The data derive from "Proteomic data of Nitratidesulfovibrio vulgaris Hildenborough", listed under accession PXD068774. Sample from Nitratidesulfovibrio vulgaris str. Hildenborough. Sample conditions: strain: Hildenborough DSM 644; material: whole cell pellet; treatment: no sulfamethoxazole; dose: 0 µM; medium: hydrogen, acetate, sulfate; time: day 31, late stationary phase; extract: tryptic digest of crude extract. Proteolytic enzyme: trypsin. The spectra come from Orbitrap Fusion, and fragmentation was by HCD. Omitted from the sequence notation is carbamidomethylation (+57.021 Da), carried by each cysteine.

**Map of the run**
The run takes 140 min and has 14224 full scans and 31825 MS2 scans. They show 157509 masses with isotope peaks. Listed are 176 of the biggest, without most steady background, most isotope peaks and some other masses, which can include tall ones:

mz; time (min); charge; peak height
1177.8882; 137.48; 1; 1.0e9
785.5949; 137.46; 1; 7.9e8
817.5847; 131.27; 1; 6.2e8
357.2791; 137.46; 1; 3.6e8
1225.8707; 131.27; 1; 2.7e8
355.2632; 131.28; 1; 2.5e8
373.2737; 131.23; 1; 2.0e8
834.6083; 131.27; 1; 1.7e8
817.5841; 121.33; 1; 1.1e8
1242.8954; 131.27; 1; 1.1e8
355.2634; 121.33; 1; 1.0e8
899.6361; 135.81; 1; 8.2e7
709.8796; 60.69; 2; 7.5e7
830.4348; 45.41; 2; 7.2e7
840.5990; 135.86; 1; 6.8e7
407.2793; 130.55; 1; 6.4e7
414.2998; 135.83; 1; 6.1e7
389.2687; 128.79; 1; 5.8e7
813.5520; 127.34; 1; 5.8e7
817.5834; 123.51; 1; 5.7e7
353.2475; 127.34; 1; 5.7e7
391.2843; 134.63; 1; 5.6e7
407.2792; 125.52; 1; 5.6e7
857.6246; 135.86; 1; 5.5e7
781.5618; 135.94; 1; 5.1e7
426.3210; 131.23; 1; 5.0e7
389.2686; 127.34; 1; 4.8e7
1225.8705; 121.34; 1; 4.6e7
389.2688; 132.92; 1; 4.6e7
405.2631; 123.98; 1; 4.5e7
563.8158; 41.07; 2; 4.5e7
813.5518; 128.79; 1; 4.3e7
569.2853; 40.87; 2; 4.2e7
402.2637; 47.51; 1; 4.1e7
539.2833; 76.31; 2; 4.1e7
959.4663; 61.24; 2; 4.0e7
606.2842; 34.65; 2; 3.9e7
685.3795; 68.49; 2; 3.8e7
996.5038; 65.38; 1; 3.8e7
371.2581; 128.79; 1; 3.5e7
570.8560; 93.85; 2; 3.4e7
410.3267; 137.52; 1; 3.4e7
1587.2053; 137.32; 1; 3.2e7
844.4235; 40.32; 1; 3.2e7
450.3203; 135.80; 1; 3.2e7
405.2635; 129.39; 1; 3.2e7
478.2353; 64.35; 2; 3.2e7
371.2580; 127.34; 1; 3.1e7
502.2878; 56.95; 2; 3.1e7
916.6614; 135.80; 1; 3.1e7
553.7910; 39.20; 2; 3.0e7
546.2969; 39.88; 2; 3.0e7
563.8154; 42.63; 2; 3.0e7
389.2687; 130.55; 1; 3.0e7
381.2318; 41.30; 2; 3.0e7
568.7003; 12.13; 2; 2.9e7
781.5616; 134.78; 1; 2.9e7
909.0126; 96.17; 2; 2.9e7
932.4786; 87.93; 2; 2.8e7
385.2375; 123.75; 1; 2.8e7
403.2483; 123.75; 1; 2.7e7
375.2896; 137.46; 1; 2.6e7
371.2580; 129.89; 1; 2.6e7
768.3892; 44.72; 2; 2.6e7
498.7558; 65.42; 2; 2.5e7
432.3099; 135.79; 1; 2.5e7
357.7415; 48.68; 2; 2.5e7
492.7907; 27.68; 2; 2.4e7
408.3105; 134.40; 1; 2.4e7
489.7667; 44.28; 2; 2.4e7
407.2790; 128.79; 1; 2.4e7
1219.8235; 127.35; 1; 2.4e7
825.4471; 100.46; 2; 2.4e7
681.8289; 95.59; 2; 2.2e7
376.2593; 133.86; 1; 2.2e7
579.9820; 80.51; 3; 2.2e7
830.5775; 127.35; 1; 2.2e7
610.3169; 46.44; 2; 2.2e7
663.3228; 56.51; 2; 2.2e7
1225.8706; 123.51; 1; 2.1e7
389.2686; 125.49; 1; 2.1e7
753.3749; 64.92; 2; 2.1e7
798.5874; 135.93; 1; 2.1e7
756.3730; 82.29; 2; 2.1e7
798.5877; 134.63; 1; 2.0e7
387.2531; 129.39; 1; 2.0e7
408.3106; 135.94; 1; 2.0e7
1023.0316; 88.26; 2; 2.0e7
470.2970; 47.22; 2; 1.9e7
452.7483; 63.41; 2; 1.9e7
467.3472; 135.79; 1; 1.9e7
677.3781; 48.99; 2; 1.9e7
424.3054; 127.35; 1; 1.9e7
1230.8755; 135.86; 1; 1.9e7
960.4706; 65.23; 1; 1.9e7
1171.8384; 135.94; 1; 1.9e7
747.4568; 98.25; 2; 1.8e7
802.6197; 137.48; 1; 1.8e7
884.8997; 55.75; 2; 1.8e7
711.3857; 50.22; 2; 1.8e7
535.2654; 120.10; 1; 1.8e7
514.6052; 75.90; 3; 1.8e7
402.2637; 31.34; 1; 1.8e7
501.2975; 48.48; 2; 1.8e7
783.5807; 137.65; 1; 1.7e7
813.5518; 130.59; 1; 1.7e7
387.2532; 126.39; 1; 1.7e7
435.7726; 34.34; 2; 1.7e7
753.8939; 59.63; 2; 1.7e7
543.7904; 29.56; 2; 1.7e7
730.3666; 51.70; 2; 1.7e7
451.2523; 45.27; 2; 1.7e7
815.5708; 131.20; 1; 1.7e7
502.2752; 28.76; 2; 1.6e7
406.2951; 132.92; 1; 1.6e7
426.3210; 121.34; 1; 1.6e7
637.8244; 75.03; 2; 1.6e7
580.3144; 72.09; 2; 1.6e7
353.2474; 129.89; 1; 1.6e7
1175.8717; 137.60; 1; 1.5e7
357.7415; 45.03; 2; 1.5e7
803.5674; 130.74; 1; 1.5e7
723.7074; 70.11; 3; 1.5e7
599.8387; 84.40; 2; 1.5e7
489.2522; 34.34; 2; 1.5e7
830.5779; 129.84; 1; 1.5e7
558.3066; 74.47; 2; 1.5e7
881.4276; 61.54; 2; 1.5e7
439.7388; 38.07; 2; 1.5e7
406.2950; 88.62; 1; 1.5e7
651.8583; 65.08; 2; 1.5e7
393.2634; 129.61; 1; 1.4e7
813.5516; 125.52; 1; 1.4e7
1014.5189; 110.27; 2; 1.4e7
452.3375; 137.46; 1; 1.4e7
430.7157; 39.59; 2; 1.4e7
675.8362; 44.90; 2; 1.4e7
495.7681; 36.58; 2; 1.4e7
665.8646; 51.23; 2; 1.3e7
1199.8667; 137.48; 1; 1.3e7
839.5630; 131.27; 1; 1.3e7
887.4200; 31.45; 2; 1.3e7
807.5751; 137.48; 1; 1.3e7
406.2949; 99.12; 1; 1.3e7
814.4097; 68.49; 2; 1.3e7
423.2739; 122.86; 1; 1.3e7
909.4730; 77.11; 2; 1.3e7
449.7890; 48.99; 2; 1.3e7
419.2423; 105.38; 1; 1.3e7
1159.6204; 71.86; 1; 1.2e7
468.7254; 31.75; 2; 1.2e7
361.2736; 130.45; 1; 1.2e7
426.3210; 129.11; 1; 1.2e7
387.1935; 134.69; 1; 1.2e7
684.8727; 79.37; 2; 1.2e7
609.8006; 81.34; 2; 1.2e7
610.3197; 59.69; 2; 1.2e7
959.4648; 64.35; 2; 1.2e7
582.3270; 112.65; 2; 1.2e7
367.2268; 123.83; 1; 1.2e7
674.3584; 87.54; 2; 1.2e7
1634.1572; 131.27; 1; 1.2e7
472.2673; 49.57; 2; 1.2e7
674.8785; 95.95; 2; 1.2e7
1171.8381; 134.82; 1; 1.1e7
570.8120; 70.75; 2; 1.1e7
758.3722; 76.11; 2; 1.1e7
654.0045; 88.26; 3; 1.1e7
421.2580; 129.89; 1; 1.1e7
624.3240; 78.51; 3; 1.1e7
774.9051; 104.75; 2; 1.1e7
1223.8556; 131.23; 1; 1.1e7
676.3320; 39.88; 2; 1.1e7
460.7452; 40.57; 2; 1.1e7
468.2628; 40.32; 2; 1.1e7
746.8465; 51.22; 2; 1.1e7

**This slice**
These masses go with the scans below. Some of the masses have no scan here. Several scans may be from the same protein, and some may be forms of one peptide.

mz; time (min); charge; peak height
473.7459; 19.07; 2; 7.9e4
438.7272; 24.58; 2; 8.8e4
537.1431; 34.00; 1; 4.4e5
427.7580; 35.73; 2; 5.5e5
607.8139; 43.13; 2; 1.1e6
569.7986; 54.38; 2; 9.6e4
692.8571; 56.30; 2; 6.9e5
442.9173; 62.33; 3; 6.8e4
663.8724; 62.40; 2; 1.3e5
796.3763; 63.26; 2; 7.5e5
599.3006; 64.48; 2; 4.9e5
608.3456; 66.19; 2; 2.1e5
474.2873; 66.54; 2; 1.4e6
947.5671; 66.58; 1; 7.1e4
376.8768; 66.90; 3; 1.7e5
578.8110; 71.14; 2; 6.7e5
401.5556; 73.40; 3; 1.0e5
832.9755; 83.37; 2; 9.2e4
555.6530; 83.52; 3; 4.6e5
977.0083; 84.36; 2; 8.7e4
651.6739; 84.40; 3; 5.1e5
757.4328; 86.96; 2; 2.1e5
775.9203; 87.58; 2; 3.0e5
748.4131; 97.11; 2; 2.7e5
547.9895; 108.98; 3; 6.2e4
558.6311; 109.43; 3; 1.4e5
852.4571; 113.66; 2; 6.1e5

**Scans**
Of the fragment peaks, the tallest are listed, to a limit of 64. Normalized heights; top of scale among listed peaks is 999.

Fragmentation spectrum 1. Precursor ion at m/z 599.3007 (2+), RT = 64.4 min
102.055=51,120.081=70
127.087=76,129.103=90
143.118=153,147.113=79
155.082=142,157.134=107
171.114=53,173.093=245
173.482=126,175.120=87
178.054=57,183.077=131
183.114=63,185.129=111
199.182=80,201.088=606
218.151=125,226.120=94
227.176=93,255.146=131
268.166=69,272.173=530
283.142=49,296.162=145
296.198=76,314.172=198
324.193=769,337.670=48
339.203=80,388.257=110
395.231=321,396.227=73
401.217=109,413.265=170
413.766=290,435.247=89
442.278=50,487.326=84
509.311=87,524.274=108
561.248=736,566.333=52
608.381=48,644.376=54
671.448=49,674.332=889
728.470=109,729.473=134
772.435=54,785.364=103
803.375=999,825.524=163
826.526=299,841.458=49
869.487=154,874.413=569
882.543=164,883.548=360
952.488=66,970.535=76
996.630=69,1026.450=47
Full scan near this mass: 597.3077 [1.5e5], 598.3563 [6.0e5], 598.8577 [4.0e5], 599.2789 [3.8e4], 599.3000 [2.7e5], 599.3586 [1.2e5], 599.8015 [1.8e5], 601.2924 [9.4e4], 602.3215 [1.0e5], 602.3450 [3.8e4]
Best hit: [Gln->pyro-Glu]-QVLAEICEPR
P(correct): 0.99
Other possibilities: nothing close
Fragment annotation:
175.120 → y1 +R
272.173 → y2 +P
401.217 → y3 +E
561.248 → y4 +C
674.332 → y5 +I
337.670 → y5²⁺
803.375 → y6 +E
874.413 → y7 +A
324.193 → b3 +[Gln->pyro-Glu]-QVL
395.231 → b4 +A
524.274 → b5 +E
255.146 → y2-NH3
785.364 → y6-H2O
183.114 → a2
296.198 → a3
157.134 → int. LA-CO
185.129 → int. LA
102.055 → imm. E
Probable second peptide in the scan: EALGPGAIVAVAK/2 at m/z 598.36, with y1 147.113, b2 201.088, y2 218.151, b3 314.172, y4 388.257, y5 487.326, y7 671.448, y8 728.470, y9 825.524, y10 882.543

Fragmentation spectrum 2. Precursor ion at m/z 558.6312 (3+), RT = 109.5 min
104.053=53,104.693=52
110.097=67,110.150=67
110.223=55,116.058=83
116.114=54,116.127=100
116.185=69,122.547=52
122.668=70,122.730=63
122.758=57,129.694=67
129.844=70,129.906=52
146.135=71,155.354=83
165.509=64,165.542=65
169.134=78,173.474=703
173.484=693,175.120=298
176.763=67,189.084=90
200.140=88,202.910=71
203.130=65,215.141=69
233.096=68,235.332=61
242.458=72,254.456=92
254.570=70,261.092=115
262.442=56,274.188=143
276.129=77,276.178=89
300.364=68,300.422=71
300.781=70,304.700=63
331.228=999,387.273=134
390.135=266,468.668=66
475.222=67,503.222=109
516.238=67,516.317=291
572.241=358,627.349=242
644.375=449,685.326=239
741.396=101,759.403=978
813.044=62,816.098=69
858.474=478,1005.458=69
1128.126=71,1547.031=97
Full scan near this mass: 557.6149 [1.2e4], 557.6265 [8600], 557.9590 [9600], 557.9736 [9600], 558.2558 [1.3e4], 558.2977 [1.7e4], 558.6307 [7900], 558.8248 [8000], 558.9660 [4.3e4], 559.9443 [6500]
Best hit: MEEILSLVDQELVR
P(correct): 0.99
Other possibilities: nothing close
Fragment annotation:
175.120 → y1 +R
274.188 → y2 +V
387.273 → y3 +L
516.317 → y4 +E
644.375 → y5 +Q
759.403 → y6 +D
858.474 → y7 +V
261.092 → b2 +ME
390.135 → b3 +E
503.222 → b4 +I
627.349 → y5-NH3
741.396 → y6-H2O
685.326 → b6-H2O
233.096 → a2
475.222 → a4
104.053 → imm. M

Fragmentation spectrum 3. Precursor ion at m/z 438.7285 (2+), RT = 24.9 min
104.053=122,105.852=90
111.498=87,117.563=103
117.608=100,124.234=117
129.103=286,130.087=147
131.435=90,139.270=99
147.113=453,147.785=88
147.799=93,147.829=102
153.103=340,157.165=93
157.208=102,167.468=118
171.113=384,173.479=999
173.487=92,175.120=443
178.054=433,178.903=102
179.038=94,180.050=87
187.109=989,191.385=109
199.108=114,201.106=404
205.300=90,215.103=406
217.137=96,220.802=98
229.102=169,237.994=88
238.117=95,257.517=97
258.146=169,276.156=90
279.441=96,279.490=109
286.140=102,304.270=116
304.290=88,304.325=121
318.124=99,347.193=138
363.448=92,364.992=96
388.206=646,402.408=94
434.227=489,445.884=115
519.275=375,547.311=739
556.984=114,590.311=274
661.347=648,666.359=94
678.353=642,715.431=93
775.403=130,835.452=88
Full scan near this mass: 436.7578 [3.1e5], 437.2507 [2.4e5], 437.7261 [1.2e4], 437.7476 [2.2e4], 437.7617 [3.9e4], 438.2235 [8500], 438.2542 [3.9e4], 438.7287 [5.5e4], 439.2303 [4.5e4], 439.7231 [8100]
Best hit: TPMISAEK
P(correct): 0.99
Other possibilities: nothing close
Fragment annotation:
147.113 → y1 +K
276.156 → y2 +E
347.193 → y3 +A
434.227 → y4 +S
547.311 → y5 +I
678.353 → y6 +M
775.403 → y7 +P
388.206 → y7²⁺
199.108 → b2 +TP
129.103 → y1-H2O
130.087 → y1-NH3
258.146 → y2-H2O
171.113 → a2
104.053 → imm. M
Probable second peptide in the scan: DVAAAICR/2 at m/z 438.22, with y1 175.120, b2 215.103, b3 286.140, y4 519.275, y5 590.311, y6 661.347

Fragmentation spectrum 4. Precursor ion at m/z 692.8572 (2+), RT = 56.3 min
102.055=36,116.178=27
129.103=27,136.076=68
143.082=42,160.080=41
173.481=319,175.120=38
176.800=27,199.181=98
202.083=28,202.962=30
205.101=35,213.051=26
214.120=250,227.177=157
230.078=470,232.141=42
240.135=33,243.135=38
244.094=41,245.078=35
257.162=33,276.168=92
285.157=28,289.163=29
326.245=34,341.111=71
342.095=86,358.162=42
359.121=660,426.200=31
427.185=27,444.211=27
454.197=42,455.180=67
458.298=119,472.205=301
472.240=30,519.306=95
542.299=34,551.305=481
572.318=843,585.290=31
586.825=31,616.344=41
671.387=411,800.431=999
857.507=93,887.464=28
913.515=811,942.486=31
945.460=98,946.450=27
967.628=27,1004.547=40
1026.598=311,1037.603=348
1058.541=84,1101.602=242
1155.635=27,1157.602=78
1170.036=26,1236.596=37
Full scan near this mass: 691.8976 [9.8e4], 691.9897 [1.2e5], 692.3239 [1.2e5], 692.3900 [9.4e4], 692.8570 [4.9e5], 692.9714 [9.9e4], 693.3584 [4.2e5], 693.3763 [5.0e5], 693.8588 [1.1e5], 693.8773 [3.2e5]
Best hit: NDELIEVPSVGGR
P(correct): 0.99
Other possibilities: nothing close
Fragment annotation:
175.120 → y1 +R
232.141 → y2 +G
289.163 → y3 +G
572.318 → y6 +PSV
671.387 → y7 +V
800.431 → y8 +E
913.515 → y9 +I
1026.598 → y10 +L
1155.635 → y11 +E
230.078 → b2 +ND
359.121 → b3 +E
472.205 → b4 +L
585.290 → b5 +I
213.051 → b2-NH3
341.111 → b3-H2O
342.095 → b3-NH3
454.197 → b4-H2O
455.180 → b4-NH3
202.083 → a2
444.211 → a4
199.181 → int. LI-CO
227.177 → int. LI
243.135 → int. EL
245.078 → int. DE
358.162 → int. DEL
102.055 → imm. E
Probable second peptide in the scan: AAAAPM[Oxidation]EEVIVLR/2 at m/z 693.38, with b2 143.082, b3 214.120, b4 285.157, y7 857.507, y8 1004.547, y9 1101.602

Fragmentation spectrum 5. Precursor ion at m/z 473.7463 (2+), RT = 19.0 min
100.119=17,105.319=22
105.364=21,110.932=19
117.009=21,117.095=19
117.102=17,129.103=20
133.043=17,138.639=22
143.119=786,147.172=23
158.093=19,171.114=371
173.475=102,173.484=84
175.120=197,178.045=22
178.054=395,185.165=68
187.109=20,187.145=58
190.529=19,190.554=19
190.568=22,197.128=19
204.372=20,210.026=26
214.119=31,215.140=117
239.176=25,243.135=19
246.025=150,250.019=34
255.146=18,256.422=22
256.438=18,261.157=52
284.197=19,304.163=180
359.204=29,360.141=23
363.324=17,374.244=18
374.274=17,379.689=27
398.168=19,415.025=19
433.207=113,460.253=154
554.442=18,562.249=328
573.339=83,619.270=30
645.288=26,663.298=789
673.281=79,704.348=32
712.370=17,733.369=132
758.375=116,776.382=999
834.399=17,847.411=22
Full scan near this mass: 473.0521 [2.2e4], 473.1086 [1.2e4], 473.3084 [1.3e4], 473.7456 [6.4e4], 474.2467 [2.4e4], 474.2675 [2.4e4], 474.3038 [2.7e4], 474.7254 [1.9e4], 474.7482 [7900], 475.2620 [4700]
Best hit: AVLTEEER
P(correct): 0.99
Other possibilities: nothing close
Fragment annotation:
175.120 → y1 +R
304.163 → y2 +E
433.207 → y3 +E
562.249 → y4 +E
663.298 → y5 +T
776.382 → y6 +L
171.114 → b2 +AV
284.197 → b3 +L
158.093 → y1-NH3
645.288 → y5-H2O
758.375 → y6-H2O
379.689 → y6-H2O²⁺
143.119 → a2
187.145 → int. LT-CO
197.128 → int. LT-H2O
215.140 → int. LT
360.141 → int. TEE

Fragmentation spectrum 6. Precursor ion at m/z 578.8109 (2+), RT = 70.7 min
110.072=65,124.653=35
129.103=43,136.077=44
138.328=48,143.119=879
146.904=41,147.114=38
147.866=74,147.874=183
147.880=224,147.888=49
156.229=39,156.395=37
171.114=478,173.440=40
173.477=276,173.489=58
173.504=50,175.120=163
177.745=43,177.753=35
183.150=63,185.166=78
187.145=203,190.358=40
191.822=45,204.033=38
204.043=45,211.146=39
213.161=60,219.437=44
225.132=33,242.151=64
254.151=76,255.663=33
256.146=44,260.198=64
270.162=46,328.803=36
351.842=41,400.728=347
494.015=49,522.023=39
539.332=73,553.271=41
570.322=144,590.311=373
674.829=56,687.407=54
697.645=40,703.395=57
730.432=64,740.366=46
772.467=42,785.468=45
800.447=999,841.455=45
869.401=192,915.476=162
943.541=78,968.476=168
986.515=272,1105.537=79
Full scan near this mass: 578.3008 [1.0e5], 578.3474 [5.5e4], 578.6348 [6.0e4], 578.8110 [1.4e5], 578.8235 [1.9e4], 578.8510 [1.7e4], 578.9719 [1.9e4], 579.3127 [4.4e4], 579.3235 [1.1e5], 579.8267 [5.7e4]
Best hit: GIADPLGMAGVR
P(correct): 0.99
Other possibilities: nothing close
Fragment annotation:
175.120 → y1 +R
590.311 → y6
703.395 → y7 +L
800.447 → y8 +P
400.728 → y8²⁺
915.476 → y9 +D
986.515 → y10 +A
171.114 → b2 +GI
242.151 → b3 +A
143.119 → a2
183.150 → int. PL-CO
211.146 → int. PL
Probable second peptide in the scan: GITIATAHVEYETATR/3 at m/z 578.30, with y6 740.366, y7 869.401, y8 968.476, y9 1105.537

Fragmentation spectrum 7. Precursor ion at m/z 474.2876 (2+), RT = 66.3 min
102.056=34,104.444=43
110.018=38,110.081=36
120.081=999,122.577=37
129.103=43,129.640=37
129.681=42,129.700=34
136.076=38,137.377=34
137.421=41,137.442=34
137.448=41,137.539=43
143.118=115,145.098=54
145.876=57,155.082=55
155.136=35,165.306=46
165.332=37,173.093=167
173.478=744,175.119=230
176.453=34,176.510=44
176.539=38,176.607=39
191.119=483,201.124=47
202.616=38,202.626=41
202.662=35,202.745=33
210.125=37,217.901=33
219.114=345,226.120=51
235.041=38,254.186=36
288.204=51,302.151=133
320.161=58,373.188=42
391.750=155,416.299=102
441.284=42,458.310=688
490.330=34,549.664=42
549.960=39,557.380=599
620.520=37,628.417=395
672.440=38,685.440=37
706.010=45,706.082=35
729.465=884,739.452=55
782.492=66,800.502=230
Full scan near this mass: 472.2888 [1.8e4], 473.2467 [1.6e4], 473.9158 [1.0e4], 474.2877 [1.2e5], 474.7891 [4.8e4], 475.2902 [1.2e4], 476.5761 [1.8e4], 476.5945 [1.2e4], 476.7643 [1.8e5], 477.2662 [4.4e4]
Best hit: FATAVGLLR
P(correct): 0.99
Other possibilities: nothing close
Fragment annotation:
175.119 → y1 +R
288.204 → y2 +L
458.310 → y4 +GL
557.380 → y5 +V
628.417 → y6 +A
729.465 → y7 +T
800.502 → y8 +A
219.114 → b2 +FA
320.161 → b3 +T
441.284 → y4-NH3
782.492 → y8-H2O
391.750 → y8-H2O²⁺
302.151 → b3-H2O
373.188 → b4-H2O
191.119 → a2
145.098 → int. AT-CO
155.082 → int. AT-H2O
173.093 → int. AT
120.081 → imm. F

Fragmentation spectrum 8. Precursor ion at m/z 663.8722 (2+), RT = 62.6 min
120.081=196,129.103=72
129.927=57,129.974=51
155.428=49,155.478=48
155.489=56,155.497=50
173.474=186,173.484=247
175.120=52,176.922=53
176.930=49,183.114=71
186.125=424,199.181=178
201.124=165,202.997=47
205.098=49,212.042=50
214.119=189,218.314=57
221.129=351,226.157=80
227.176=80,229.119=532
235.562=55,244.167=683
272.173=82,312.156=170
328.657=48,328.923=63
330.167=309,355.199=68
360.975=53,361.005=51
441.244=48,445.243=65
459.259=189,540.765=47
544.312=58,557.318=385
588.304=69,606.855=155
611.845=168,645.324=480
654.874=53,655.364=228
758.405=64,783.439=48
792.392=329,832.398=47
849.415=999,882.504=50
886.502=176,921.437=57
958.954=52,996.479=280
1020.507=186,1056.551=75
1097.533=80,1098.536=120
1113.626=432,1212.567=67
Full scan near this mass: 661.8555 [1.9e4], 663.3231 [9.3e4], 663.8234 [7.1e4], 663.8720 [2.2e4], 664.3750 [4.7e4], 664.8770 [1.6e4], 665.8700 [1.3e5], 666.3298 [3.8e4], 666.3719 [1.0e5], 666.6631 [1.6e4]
Best hit: NVGGLKDVVNSPK
P(correct): 0.99
Other possibilities: nothing close
Fragment annotation:
244.167 → y2 +PK
445.243 → y4 +NS
544.312 → y5 +V
758.405 → y7 +DV
886.502 → y8 +K
1113.626 → y11 +GGL
557.318 → y11²⁺
606.855 → y12²⁺ +V
214.119 → b2 +NV
441.244 → b5 +GGL
783.439 → b8 +KDV
882.504 → b9 +V
129.103 → y1-H2O
226.157 → y2-H2O
186.125 → a2
654.874 → prec-H2O²⁺
655.364 → prec-NH3²⁺
Probable second peptide in the scan: LDTFGFGESQPK/2 at m/z 663.32, with b2 229.119, b3 330.167, y4 459.259, y5 588.304, y6 645.324, y7 792.392, y8 849.415, y9 996.479, y10 1097.533

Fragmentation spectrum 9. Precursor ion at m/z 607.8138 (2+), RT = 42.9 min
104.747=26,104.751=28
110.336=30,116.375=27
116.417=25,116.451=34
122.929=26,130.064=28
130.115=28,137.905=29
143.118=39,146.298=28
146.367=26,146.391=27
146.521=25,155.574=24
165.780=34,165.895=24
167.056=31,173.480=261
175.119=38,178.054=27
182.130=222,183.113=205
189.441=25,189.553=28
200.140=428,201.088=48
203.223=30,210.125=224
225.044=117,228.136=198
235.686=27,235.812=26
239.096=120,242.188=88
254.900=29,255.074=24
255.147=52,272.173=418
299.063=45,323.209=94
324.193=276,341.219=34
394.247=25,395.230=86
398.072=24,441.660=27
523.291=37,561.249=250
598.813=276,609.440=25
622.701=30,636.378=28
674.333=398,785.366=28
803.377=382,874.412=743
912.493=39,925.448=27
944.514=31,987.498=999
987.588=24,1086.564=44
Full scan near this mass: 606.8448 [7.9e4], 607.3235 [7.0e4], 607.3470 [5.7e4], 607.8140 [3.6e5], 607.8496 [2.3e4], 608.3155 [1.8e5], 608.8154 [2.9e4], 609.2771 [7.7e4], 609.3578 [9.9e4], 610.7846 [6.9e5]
Relative to scan 1, the neutral mass is about 17.03 Da heavier. Recurring here: scan 1's y1, y2, y4, y5, y6 and y7. Shifted by that mass: that scan's b3 to 341.219.
Best hit: QVLAEICEPR
P(correct): 0.99
Other possibilities: nothing close
Fragment annotation:
175.119 → y1 +R
272.173 → y2 +P
561.249 → y4 +CE
674.333 → y5 +I
803.377 → y6 +E
874.412 → y7 +A
987.498 → y8 +L
1086.564 → y9 +V
228.136 → b2 +QV
341.219 → b3 +L
255.147 → y2-NH3
785.366 → y6-H2O
210.125 → b2-H2O
323.209 → b3-H2O
324.193 → b3-NH3
394.247 → b4-H2O
395.230 → b4-NH3
523.291 → b5-H2O
636.378 → b6-H2O
925.448 → b8-H2O
200.140 → a2
598.813 → prec-H2O²⁺
201.088 → int. AE

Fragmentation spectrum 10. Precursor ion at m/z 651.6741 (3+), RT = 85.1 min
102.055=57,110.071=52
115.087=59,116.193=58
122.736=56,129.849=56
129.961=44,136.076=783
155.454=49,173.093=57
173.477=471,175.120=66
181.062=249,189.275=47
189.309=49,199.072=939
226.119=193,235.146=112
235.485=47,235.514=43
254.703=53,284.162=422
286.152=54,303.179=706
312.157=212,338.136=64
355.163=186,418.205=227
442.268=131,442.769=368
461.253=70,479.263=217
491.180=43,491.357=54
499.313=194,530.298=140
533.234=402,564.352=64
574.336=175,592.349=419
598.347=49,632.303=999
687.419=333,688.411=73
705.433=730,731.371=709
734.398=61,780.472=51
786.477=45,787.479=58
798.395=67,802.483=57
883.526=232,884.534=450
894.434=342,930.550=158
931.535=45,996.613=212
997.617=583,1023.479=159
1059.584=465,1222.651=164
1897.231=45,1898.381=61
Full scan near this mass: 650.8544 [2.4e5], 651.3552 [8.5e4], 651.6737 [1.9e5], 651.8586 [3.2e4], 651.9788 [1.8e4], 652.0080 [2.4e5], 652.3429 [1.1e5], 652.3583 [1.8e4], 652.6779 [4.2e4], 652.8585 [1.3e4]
Best hit: EVIHILPQEYVVDDQR
P(correct): 0.99
Other possibilities: nothing close
Fragment annotation:
175.120 → y1 +R
303.179 → y2 +Q
418.205 → y3 +D
533.234 → y4 +D
632.303 → y5 +V
731.371 → y6 +V
894.434 → y7 +Y
1023.479 → y8 +E
479.263 → b4
592.349 → b5 +I
705.433 → b6 +L
802.483 → b7 +P
930.550 → b8 +Q
1059.584 → b9 +E
530.298 → b9²⁺
1222.651 → b10 +Y
286.152 → y2-NH3
461.253 → b4-H2O
574.336 → b5-H2O
687.419 → b6-H2O
102.055 → a1
564.352 → a5
226.119 → int. PQ
355.163 → int. PQE
110.071 → imm. H
136.076 → imm. Y

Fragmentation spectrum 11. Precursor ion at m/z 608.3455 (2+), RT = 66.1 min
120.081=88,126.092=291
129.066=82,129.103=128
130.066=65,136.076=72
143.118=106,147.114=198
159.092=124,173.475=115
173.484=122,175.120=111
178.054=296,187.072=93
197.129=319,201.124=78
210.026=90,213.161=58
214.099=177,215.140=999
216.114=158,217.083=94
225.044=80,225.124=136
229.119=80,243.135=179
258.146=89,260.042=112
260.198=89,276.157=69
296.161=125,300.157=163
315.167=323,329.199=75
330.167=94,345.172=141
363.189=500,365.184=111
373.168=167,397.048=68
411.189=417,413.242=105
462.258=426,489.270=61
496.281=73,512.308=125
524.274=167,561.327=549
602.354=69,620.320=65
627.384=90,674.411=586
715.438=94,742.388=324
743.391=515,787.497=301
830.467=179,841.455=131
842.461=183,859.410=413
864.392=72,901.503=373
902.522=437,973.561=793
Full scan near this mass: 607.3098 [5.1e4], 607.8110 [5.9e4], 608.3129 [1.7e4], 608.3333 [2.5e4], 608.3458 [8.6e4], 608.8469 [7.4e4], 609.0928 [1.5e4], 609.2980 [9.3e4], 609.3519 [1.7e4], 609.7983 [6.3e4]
Best hit: EIADLLVVSEK
P(correct): 0.99
Other possibilities: nothing close
Fragment annotation:
147.114 → y1 +K
276.157 → y2 +E
363.189 → y3 +S
462.258 → y4 +V
561.327 → y5 +V
674.411 → y6 +L
787.497 → y7 +L
902.522 → y8 +D
973.561 → y9 +A
243.135 → b2 +EI
129.103 → y1-H2O
258.146 → y2-H2O
329.199 → y6-NH3²⁺
225.124 → b2-H2O
296.161 → b3-H2O
411.189 → b4-H2O
524.274 → b5-H2O
215.140 → a2
187.072 → int. AD
201.124 → int. DL-CO
213.161 → int. LV
217.083 → int. SE
229.119 → int. DL
300.157 → int. IAD
413.242 → int. IADL

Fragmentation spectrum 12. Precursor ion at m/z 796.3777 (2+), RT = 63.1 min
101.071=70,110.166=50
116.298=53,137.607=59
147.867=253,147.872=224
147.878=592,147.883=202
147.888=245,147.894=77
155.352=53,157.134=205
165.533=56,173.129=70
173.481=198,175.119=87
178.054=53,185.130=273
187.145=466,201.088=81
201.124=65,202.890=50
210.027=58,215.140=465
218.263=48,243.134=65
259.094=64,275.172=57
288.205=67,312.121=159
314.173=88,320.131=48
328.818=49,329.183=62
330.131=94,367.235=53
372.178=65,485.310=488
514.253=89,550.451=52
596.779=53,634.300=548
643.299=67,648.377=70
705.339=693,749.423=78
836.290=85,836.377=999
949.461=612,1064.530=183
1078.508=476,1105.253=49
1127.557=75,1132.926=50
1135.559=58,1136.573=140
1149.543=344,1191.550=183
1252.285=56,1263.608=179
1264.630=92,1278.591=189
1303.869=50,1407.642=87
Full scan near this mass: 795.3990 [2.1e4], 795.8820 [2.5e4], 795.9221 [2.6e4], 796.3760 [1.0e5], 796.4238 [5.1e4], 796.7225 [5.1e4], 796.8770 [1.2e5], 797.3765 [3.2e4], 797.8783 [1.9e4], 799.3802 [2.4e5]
Best hit: ALEEAELMAGCEIR
P(correct): 0.99
Other possibilities: nothing close
Fragment annotation:
175.119 → y1 +R
288.205 → y2 +I
634.300 → y5 +GCE
705.339 → y6 +A
836.377 → y7 +M
949.461 → y8 +L
1078.508 → y9 +E
1149.543 → y10 +A
1278.591 → y11 +E
1407.642 → y12 +E
185.130 → b2 +AL
314.173 → b3 +E
514.253 → b5 +EA
643.299 → b6 +E
157.134 → a2
201.088 → int. EA
215.140 → int. LE-CO
243.134 → int. LE
259.094 → int. EE
312.121 → int. EEA-H2O
330.131 → int. EEA
372.178 → int. LEE

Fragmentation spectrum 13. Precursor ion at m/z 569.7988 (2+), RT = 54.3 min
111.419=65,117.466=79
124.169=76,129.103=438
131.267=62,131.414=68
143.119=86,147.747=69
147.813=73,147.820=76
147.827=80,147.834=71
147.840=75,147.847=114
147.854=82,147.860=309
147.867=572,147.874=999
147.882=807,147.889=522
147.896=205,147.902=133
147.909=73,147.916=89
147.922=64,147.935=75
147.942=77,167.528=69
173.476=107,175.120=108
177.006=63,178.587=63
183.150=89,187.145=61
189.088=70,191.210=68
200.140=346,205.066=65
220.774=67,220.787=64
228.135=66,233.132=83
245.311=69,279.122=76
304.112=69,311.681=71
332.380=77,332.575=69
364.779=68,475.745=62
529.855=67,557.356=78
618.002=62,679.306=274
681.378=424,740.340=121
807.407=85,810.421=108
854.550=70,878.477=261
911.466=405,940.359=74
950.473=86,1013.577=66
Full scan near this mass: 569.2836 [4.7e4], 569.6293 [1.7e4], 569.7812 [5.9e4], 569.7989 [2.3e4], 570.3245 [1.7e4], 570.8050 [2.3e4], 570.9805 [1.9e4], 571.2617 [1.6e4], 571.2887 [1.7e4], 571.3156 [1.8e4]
Best hit: NLTEPVFYR
P(correct): 0.98
Other possibilities: nothing close
Fragment annotation:
175.120 → y1 +R
681.378 → y5
810.421 → y6 +E
911.466 → y7 +T
228.135 → b2 +NL
200.140 → a2

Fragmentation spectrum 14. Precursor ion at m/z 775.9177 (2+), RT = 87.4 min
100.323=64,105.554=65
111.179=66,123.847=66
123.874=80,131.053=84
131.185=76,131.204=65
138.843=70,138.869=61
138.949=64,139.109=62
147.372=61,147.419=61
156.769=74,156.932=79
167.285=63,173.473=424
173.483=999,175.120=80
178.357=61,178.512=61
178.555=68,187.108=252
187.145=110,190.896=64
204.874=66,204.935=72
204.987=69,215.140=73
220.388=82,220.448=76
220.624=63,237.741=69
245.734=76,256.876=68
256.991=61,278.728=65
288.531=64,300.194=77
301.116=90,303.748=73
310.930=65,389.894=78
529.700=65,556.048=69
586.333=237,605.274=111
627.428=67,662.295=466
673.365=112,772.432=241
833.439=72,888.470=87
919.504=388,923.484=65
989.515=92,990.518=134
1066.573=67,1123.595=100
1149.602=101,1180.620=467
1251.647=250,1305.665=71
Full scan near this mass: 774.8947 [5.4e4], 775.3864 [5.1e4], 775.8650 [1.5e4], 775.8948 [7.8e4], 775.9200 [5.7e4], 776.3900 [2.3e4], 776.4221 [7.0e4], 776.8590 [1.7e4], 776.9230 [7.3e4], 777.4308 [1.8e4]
Best hit: SVLAGGFFVSPSVAGR
P(correct): 0.99
Other possibilities: nothing close
Fragment annotation:
175.120 → y1 +R
586.333 → y6
673.365 → y7 +S
772.432 → y8 +V
919.504 → y9 +F
1066.573 → y10 +F
1123.595 → y11 +G
1180.620 → y12 +G
1251.647 → y13 +A
187.108 → b2 +SV
300.194 → b3 +L
1149.602 → b12

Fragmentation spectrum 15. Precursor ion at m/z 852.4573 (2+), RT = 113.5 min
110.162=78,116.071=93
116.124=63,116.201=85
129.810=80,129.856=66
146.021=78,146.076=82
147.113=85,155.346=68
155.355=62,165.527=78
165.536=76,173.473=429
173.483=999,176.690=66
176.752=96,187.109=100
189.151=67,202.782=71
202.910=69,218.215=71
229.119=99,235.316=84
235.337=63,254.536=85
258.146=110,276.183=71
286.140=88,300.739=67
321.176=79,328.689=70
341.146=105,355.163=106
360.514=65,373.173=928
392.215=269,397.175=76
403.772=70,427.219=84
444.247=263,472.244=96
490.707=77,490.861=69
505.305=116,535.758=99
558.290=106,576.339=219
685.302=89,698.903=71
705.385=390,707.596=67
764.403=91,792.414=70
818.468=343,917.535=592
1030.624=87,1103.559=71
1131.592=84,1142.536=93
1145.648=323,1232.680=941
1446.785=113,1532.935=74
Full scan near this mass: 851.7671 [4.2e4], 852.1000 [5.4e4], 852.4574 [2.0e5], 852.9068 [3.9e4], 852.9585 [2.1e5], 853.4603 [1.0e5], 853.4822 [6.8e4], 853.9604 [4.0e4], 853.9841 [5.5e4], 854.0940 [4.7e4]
Best hit: SGLDVSDIVLEALASSK
P(correct): 0.99
Other possibilities: nothing close
Fragment annotation:
147.113 → y1 +K
321.176 → y3 +SS
392.215 → y4 +A
505.305 → y5 +L
576.339 → y6 +A
705.385 → y7 +E
818.468 → y8 +L
917.535 → y9 +V
1030.624 → y10 +I
1145.648 → y11 +D
1232.680 → y12 +S
1446.785 → y14 +DV
258.146 → b3 +SGL
373.173 → b4 +D
472.244 → b5 +V
355.163 → b4-H2O
444.247 → a5
187.109 → int. VS
229.119 → int. LD
286.140 → int. GLD

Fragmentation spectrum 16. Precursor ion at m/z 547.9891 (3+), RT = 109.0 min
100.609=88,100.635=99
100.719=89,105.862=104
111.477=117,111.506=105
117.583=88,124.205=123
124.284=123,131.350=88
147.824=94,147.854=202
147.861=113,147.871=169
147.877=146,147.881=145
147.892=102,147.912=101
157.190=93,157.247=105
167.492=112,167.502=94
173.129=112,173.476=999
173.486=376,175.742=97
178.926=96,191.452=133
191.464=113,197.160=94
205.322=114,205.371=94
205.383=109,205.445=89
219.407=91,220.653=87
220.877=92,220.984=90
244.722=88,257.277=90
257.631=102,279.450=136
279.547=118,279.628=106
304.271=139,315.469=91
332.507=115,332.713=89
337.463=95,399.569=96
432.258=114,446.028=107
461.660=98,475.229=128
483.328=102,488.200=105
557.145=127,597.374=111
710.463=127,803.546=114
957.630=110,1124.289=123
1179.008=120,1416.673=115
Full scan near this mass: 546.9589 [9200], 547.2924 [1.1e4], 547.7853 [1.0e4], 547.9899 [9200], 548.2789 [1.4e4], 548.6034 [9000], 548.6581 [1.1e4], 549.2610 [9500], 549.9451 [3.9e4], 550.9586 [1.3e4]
Best hit: KGVVVNIEQTVQSIK
P(correct): 0.60
Other possibilities: nothing close
Fragment annotation:
483.328 → b5
597.374 → b6 +N
710.463 → b7 +I

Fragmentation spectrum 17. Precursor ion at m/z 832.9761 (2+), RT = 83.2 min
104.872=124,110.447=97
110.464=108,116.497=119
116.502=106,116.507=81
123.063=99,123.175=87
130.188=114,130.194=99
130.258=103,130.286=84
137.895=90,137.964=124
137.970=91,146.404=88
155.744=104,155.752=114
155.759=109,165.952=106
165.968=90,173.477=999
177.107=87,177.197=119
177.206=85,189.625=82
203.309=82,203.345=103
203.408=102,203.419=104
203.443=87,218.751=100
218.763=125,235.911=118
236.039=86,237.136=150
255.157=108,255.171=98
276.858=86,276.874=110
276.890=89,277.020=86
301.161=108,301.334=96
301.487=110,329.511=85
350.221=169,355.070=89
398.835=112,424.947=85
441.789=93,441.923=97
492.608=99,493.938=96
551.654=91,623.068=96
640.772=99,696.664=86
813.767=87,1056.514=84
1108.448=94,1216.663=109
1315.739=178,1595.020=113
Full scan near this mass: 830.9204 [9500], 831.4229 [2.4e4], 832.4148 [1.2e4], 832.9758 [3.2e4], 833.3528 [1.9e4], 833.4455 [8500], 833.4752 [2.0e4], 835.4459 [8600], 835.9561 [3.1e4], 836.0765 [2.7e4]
Best hit: VHIVTGAVTSAQNIVR
P(correct): 0.60
Other possibilities: nothing close
Fragment annotation:
1216.663 → y12
1315.739 → y13 +V
237.136 → b2 +VH
350.221 → b3 +I

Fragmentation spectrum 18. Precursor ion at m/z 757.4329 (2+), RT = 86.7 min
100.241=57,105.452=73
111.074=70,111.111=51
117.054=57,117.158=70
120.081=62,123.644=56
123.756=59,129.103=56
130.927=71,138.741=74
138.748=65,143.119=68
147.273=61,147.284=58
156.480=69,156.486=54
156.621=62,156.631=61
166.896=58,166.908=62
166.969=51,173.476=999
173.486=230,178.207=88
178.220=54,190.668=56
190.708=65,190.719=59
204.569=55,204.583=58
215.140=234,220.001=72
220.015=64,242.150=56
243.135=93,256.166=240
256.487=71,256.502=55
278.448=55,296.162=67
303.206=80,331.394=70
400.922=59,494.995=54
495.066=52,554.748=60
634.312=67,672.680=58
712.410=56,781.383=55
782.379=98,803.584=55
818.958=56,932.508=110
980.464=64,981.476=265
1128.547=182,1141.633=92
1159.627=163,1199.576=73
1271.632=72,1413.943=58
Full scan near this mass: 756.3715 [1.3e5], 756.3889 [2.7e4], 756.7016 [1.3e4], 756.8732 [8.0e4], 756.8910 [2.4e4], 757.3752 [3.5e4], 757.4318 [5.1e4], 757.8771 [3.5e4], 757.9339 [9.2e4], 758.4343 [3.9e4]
Best hit: GVVVNIEQTVQSIK
P(correct): 0.60
Other possibilities: nothing close
Fragment annotation:
932.508 → y8
1159.627 → y10 +NI
256.166 → b3 +GVV
1141.633 → y10-H2O
129.103 → a2

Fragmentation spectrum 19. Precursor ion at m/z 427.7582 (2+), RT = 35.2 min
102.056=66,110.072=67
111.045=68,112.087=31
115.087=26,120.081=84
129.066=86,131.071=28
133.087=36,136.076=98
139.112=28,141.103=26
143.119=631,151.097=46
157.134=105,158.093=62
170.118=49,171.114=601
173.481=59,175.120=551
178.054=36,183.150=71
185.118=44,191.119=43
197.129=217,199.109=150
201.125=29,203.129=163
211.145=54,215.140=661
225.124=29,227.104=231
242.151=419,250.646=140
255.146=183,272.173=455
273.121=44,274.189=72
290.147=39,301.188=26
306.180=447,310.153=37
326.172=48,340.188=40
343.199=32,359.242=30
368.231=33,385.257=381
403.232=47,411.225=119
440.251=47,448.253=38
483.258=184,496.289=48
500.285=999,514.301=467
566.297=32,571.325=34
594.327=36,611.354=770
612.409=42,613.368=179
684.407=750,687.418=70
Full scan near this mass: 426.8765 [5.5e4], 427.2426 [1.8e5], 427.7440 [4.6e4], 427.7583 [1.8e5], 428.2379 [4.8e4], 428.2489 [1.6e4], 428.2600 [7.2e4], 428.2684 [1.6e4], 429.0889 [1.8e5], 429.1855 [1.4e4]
Best hit: AVAIPLDR
P(correct): 0.99
Other possibilities: nothing close
Fragment annotation:
175.120 → y1 +R
290.147 → y2 +D
403.232 → y3 +L
500.285 → y4 +P
250.646 → y4²⁺
613.368 → y5 +I
684.407 → y6 +A
171.114 → b2 +AV
242.151 → b3 +A
158.093 → y1-NH3
273.121 → y2-NH3
483.258 → y4-NH3
143.119 → a2
183.150 → int. IP-CO
211.145 → int. IP
326.172 → int. PLD
112.087 → imm. R-NH3
Probable second peptide in the scan: EIPELPR/2 at m/z 427.24, with y2 272.173, b3 340.188, y3 385.257, y4 514.301, y5 611.354

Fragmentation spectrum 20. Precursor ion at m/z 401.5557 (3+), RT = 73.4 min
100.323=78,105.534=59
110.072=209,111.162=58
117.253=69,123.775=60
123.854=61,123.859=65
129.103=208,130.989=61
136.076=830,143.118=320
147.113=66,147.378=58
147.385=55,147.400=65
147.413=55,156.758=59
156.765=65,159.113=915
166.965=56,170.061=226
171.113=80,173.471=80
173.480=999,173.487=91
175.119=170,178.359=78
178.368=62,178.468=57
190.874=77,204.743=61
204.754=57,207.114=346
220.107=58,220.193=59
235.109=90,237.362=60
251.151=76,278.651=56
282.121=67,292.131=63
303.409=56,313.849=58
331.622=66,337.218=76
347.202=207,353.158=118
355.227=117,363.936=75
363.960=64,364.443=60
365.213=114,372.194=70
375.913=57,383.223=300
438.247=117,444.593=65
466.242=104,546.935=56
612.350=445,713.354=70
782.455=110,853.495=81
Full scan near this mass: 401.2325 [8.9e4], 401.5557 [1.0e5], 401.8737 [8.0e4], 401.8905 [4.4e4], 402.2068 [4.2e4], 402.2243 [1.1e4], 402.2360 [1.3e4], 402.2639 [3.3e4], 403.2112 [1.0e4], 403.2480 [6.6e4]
Best hit: SVYAGIAGSHIK
P(correct): 0.90
Other possibilities: nothing close
Fragment annotation:
147.113 → y1 +K
612.350 → y6
782.455 → y8 +GI
853.495 → y9 +A
129.103 → y1-H2O
383.223 → y8-NH3²⁺
159.113 → a2
282.121 → int. GSH
292.131 → int. YAG
353.158 → int. AGSH
110.072 → imm. H
136.076 → imm. Y

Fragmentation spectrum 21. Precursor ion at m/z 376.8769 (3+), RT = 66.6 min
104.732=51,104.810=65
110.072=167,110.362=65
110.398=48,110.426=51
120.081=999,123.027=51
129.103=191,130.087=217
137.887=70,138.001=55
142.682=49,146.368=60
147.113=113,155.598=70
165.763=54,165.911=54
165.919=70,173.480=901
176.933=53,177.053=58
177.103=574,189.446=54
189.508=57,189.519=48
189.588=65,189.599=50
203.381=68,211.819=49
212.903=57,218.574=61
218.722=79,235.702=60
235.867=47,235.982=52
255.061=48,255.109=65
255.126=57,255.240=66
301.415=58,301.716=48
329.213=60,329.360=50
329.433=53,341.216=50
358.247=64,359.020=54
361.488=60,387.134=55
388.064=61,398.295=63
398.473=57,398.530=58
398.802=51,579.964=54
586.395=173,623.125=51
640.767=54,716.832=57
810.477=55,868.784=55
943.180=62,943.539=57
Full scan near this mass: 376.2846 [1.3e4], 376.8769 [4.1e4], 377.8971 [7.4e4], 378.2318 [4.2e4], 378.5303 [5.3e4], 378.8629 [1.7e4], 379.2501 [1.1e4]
Best hit: GFNSHGVIAVK
P(correct): 0.90
Other possibilities: nothing close
Fragment annotation:
147.113 → y1 +K
586.395 → y6
810.477 → y8 +SH
129.103 → y1-H2O
130.087 → y1-NH3
177.103 → a2
341.216 → int. GVIA
110.072 → imm. H
120.081 → imm. F

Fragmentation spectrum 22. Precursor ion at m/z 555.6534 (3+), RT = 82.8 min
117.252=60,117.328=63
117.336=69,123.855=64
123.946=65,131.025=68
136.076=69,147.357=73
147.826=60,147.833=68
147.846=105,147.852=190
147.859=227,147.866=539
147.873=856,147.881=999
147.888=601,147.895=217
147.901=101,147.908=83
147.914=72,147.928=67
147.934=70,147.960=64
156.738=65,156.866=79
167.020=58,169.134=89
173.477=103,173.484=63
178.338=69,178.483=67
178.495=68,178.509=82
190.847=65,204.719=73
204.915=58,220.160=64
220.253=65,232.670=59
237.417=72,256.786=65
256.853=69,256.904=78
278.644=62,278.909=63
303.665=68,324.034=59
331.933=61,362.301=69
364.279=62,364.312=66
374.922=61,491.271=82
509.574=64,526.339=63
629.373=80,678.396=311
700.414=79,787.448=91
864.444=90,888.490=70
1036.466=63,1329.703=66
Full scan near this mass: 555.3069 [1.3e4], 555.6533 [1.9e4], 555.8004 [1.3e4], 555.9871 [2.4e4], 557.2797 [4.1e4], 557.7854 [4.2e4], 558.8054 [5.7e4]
Best hit: VHIVTGAVTSAQNIVR
P(correct): 0.90
Other possibilities: nothing close
Fragment annotation:
629.373 → y5
700.414 → y6 +A
787.448 → y7 +S
888.490 → y8 +T
678.396 → b7

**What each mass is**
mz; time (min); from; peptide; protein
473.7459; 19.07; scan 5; AVLTEEER; ftsA
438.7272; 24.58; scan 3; TPMISAEK; ftsA
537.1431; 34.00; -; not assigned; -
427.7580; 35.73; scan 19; AVAIPLDR; ftsA
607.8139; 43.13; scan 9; QVLAEICEPR; ftsA
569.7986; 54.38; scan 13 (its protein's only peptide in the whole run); NLTEPVFYR; Membrane protein, putative (Q72CB1) (rests on one peptide)
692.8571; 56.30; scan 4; NDELIEVPSVGGR; ftsA
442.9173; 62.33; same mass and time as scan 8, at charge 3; NVGGLKDVVNSPK; ftsA
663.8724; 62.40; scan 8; NVGGLKDVVNSPK; ftsA
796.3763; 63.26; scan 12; ALEEAELMAGCEIR; ftsA
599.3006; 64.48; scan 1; [Gln->pyro-Glu]-QVLAEICEPR; ftsA
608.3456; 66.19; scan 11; EIADLLVVSEK; DNA-binding response regulator, LuxR family (Q728C8)
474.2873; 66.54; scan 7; FATAVGLLR; ftsA
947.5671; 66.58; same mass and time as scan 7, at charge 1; FATAVGLLR; ftsA
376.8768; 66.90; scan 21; GFNSHGVIAVK; ftsA
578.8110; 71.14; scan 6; GIADPLGMAGVR; ftsA
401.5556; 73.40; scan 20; SVYAGIAGSHIK; ftsA
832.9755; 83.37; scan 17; VHIVTGAVTSAQNIVR (uncertain); ftsA, if the peptide is right
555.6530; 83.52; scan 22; VHIVTGAVTSAQNIVR; ftsA
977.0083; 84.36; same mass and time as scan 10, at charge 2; EVIHILPQEYVVDDQR; ftsA
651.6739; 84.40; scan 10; EVIHILPQEYVVDDQR; ftsA
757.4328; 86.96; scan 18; GVVVNIEQTVQSIK (uncertain); ftsA, if the peptide is right
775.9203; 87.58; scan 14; SVLAGGFFVSPSVAGR; DNA-binding response regulator, LuxR family (Q728C8)
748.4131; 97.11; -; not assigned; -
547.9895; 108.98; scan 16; KGVVVNIEQTVQSIK (uncertain); ftsA, if the peptide is right
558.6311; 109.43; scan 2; MEEILSLVDQELVR; ftsA
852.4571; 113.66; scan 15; SGLDVSDIVLEALASSK; ftsA

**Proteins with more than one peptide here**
- Scans 1, 2, 3, 4, 5, 6, 7, 8, 9, 10, 12, 15, 19, 20, 21 and 22: 15 peptides of Cell division protein FtsA (ftsA, Q728V2). These scans cover residues 60-96, 114-149, 154-169, 174-198, 245-252, 267-279, 287-310 and 352-373 of its 408 residues. Scans 16, 17 and 18 may belong here too.
- Scans 11 and 14: 2 peptides of DNA-binding response regulator, LuxR family (DVU_2675, Q728C8). These scans cover residues 119-134 and 175-185 of its 227 residues.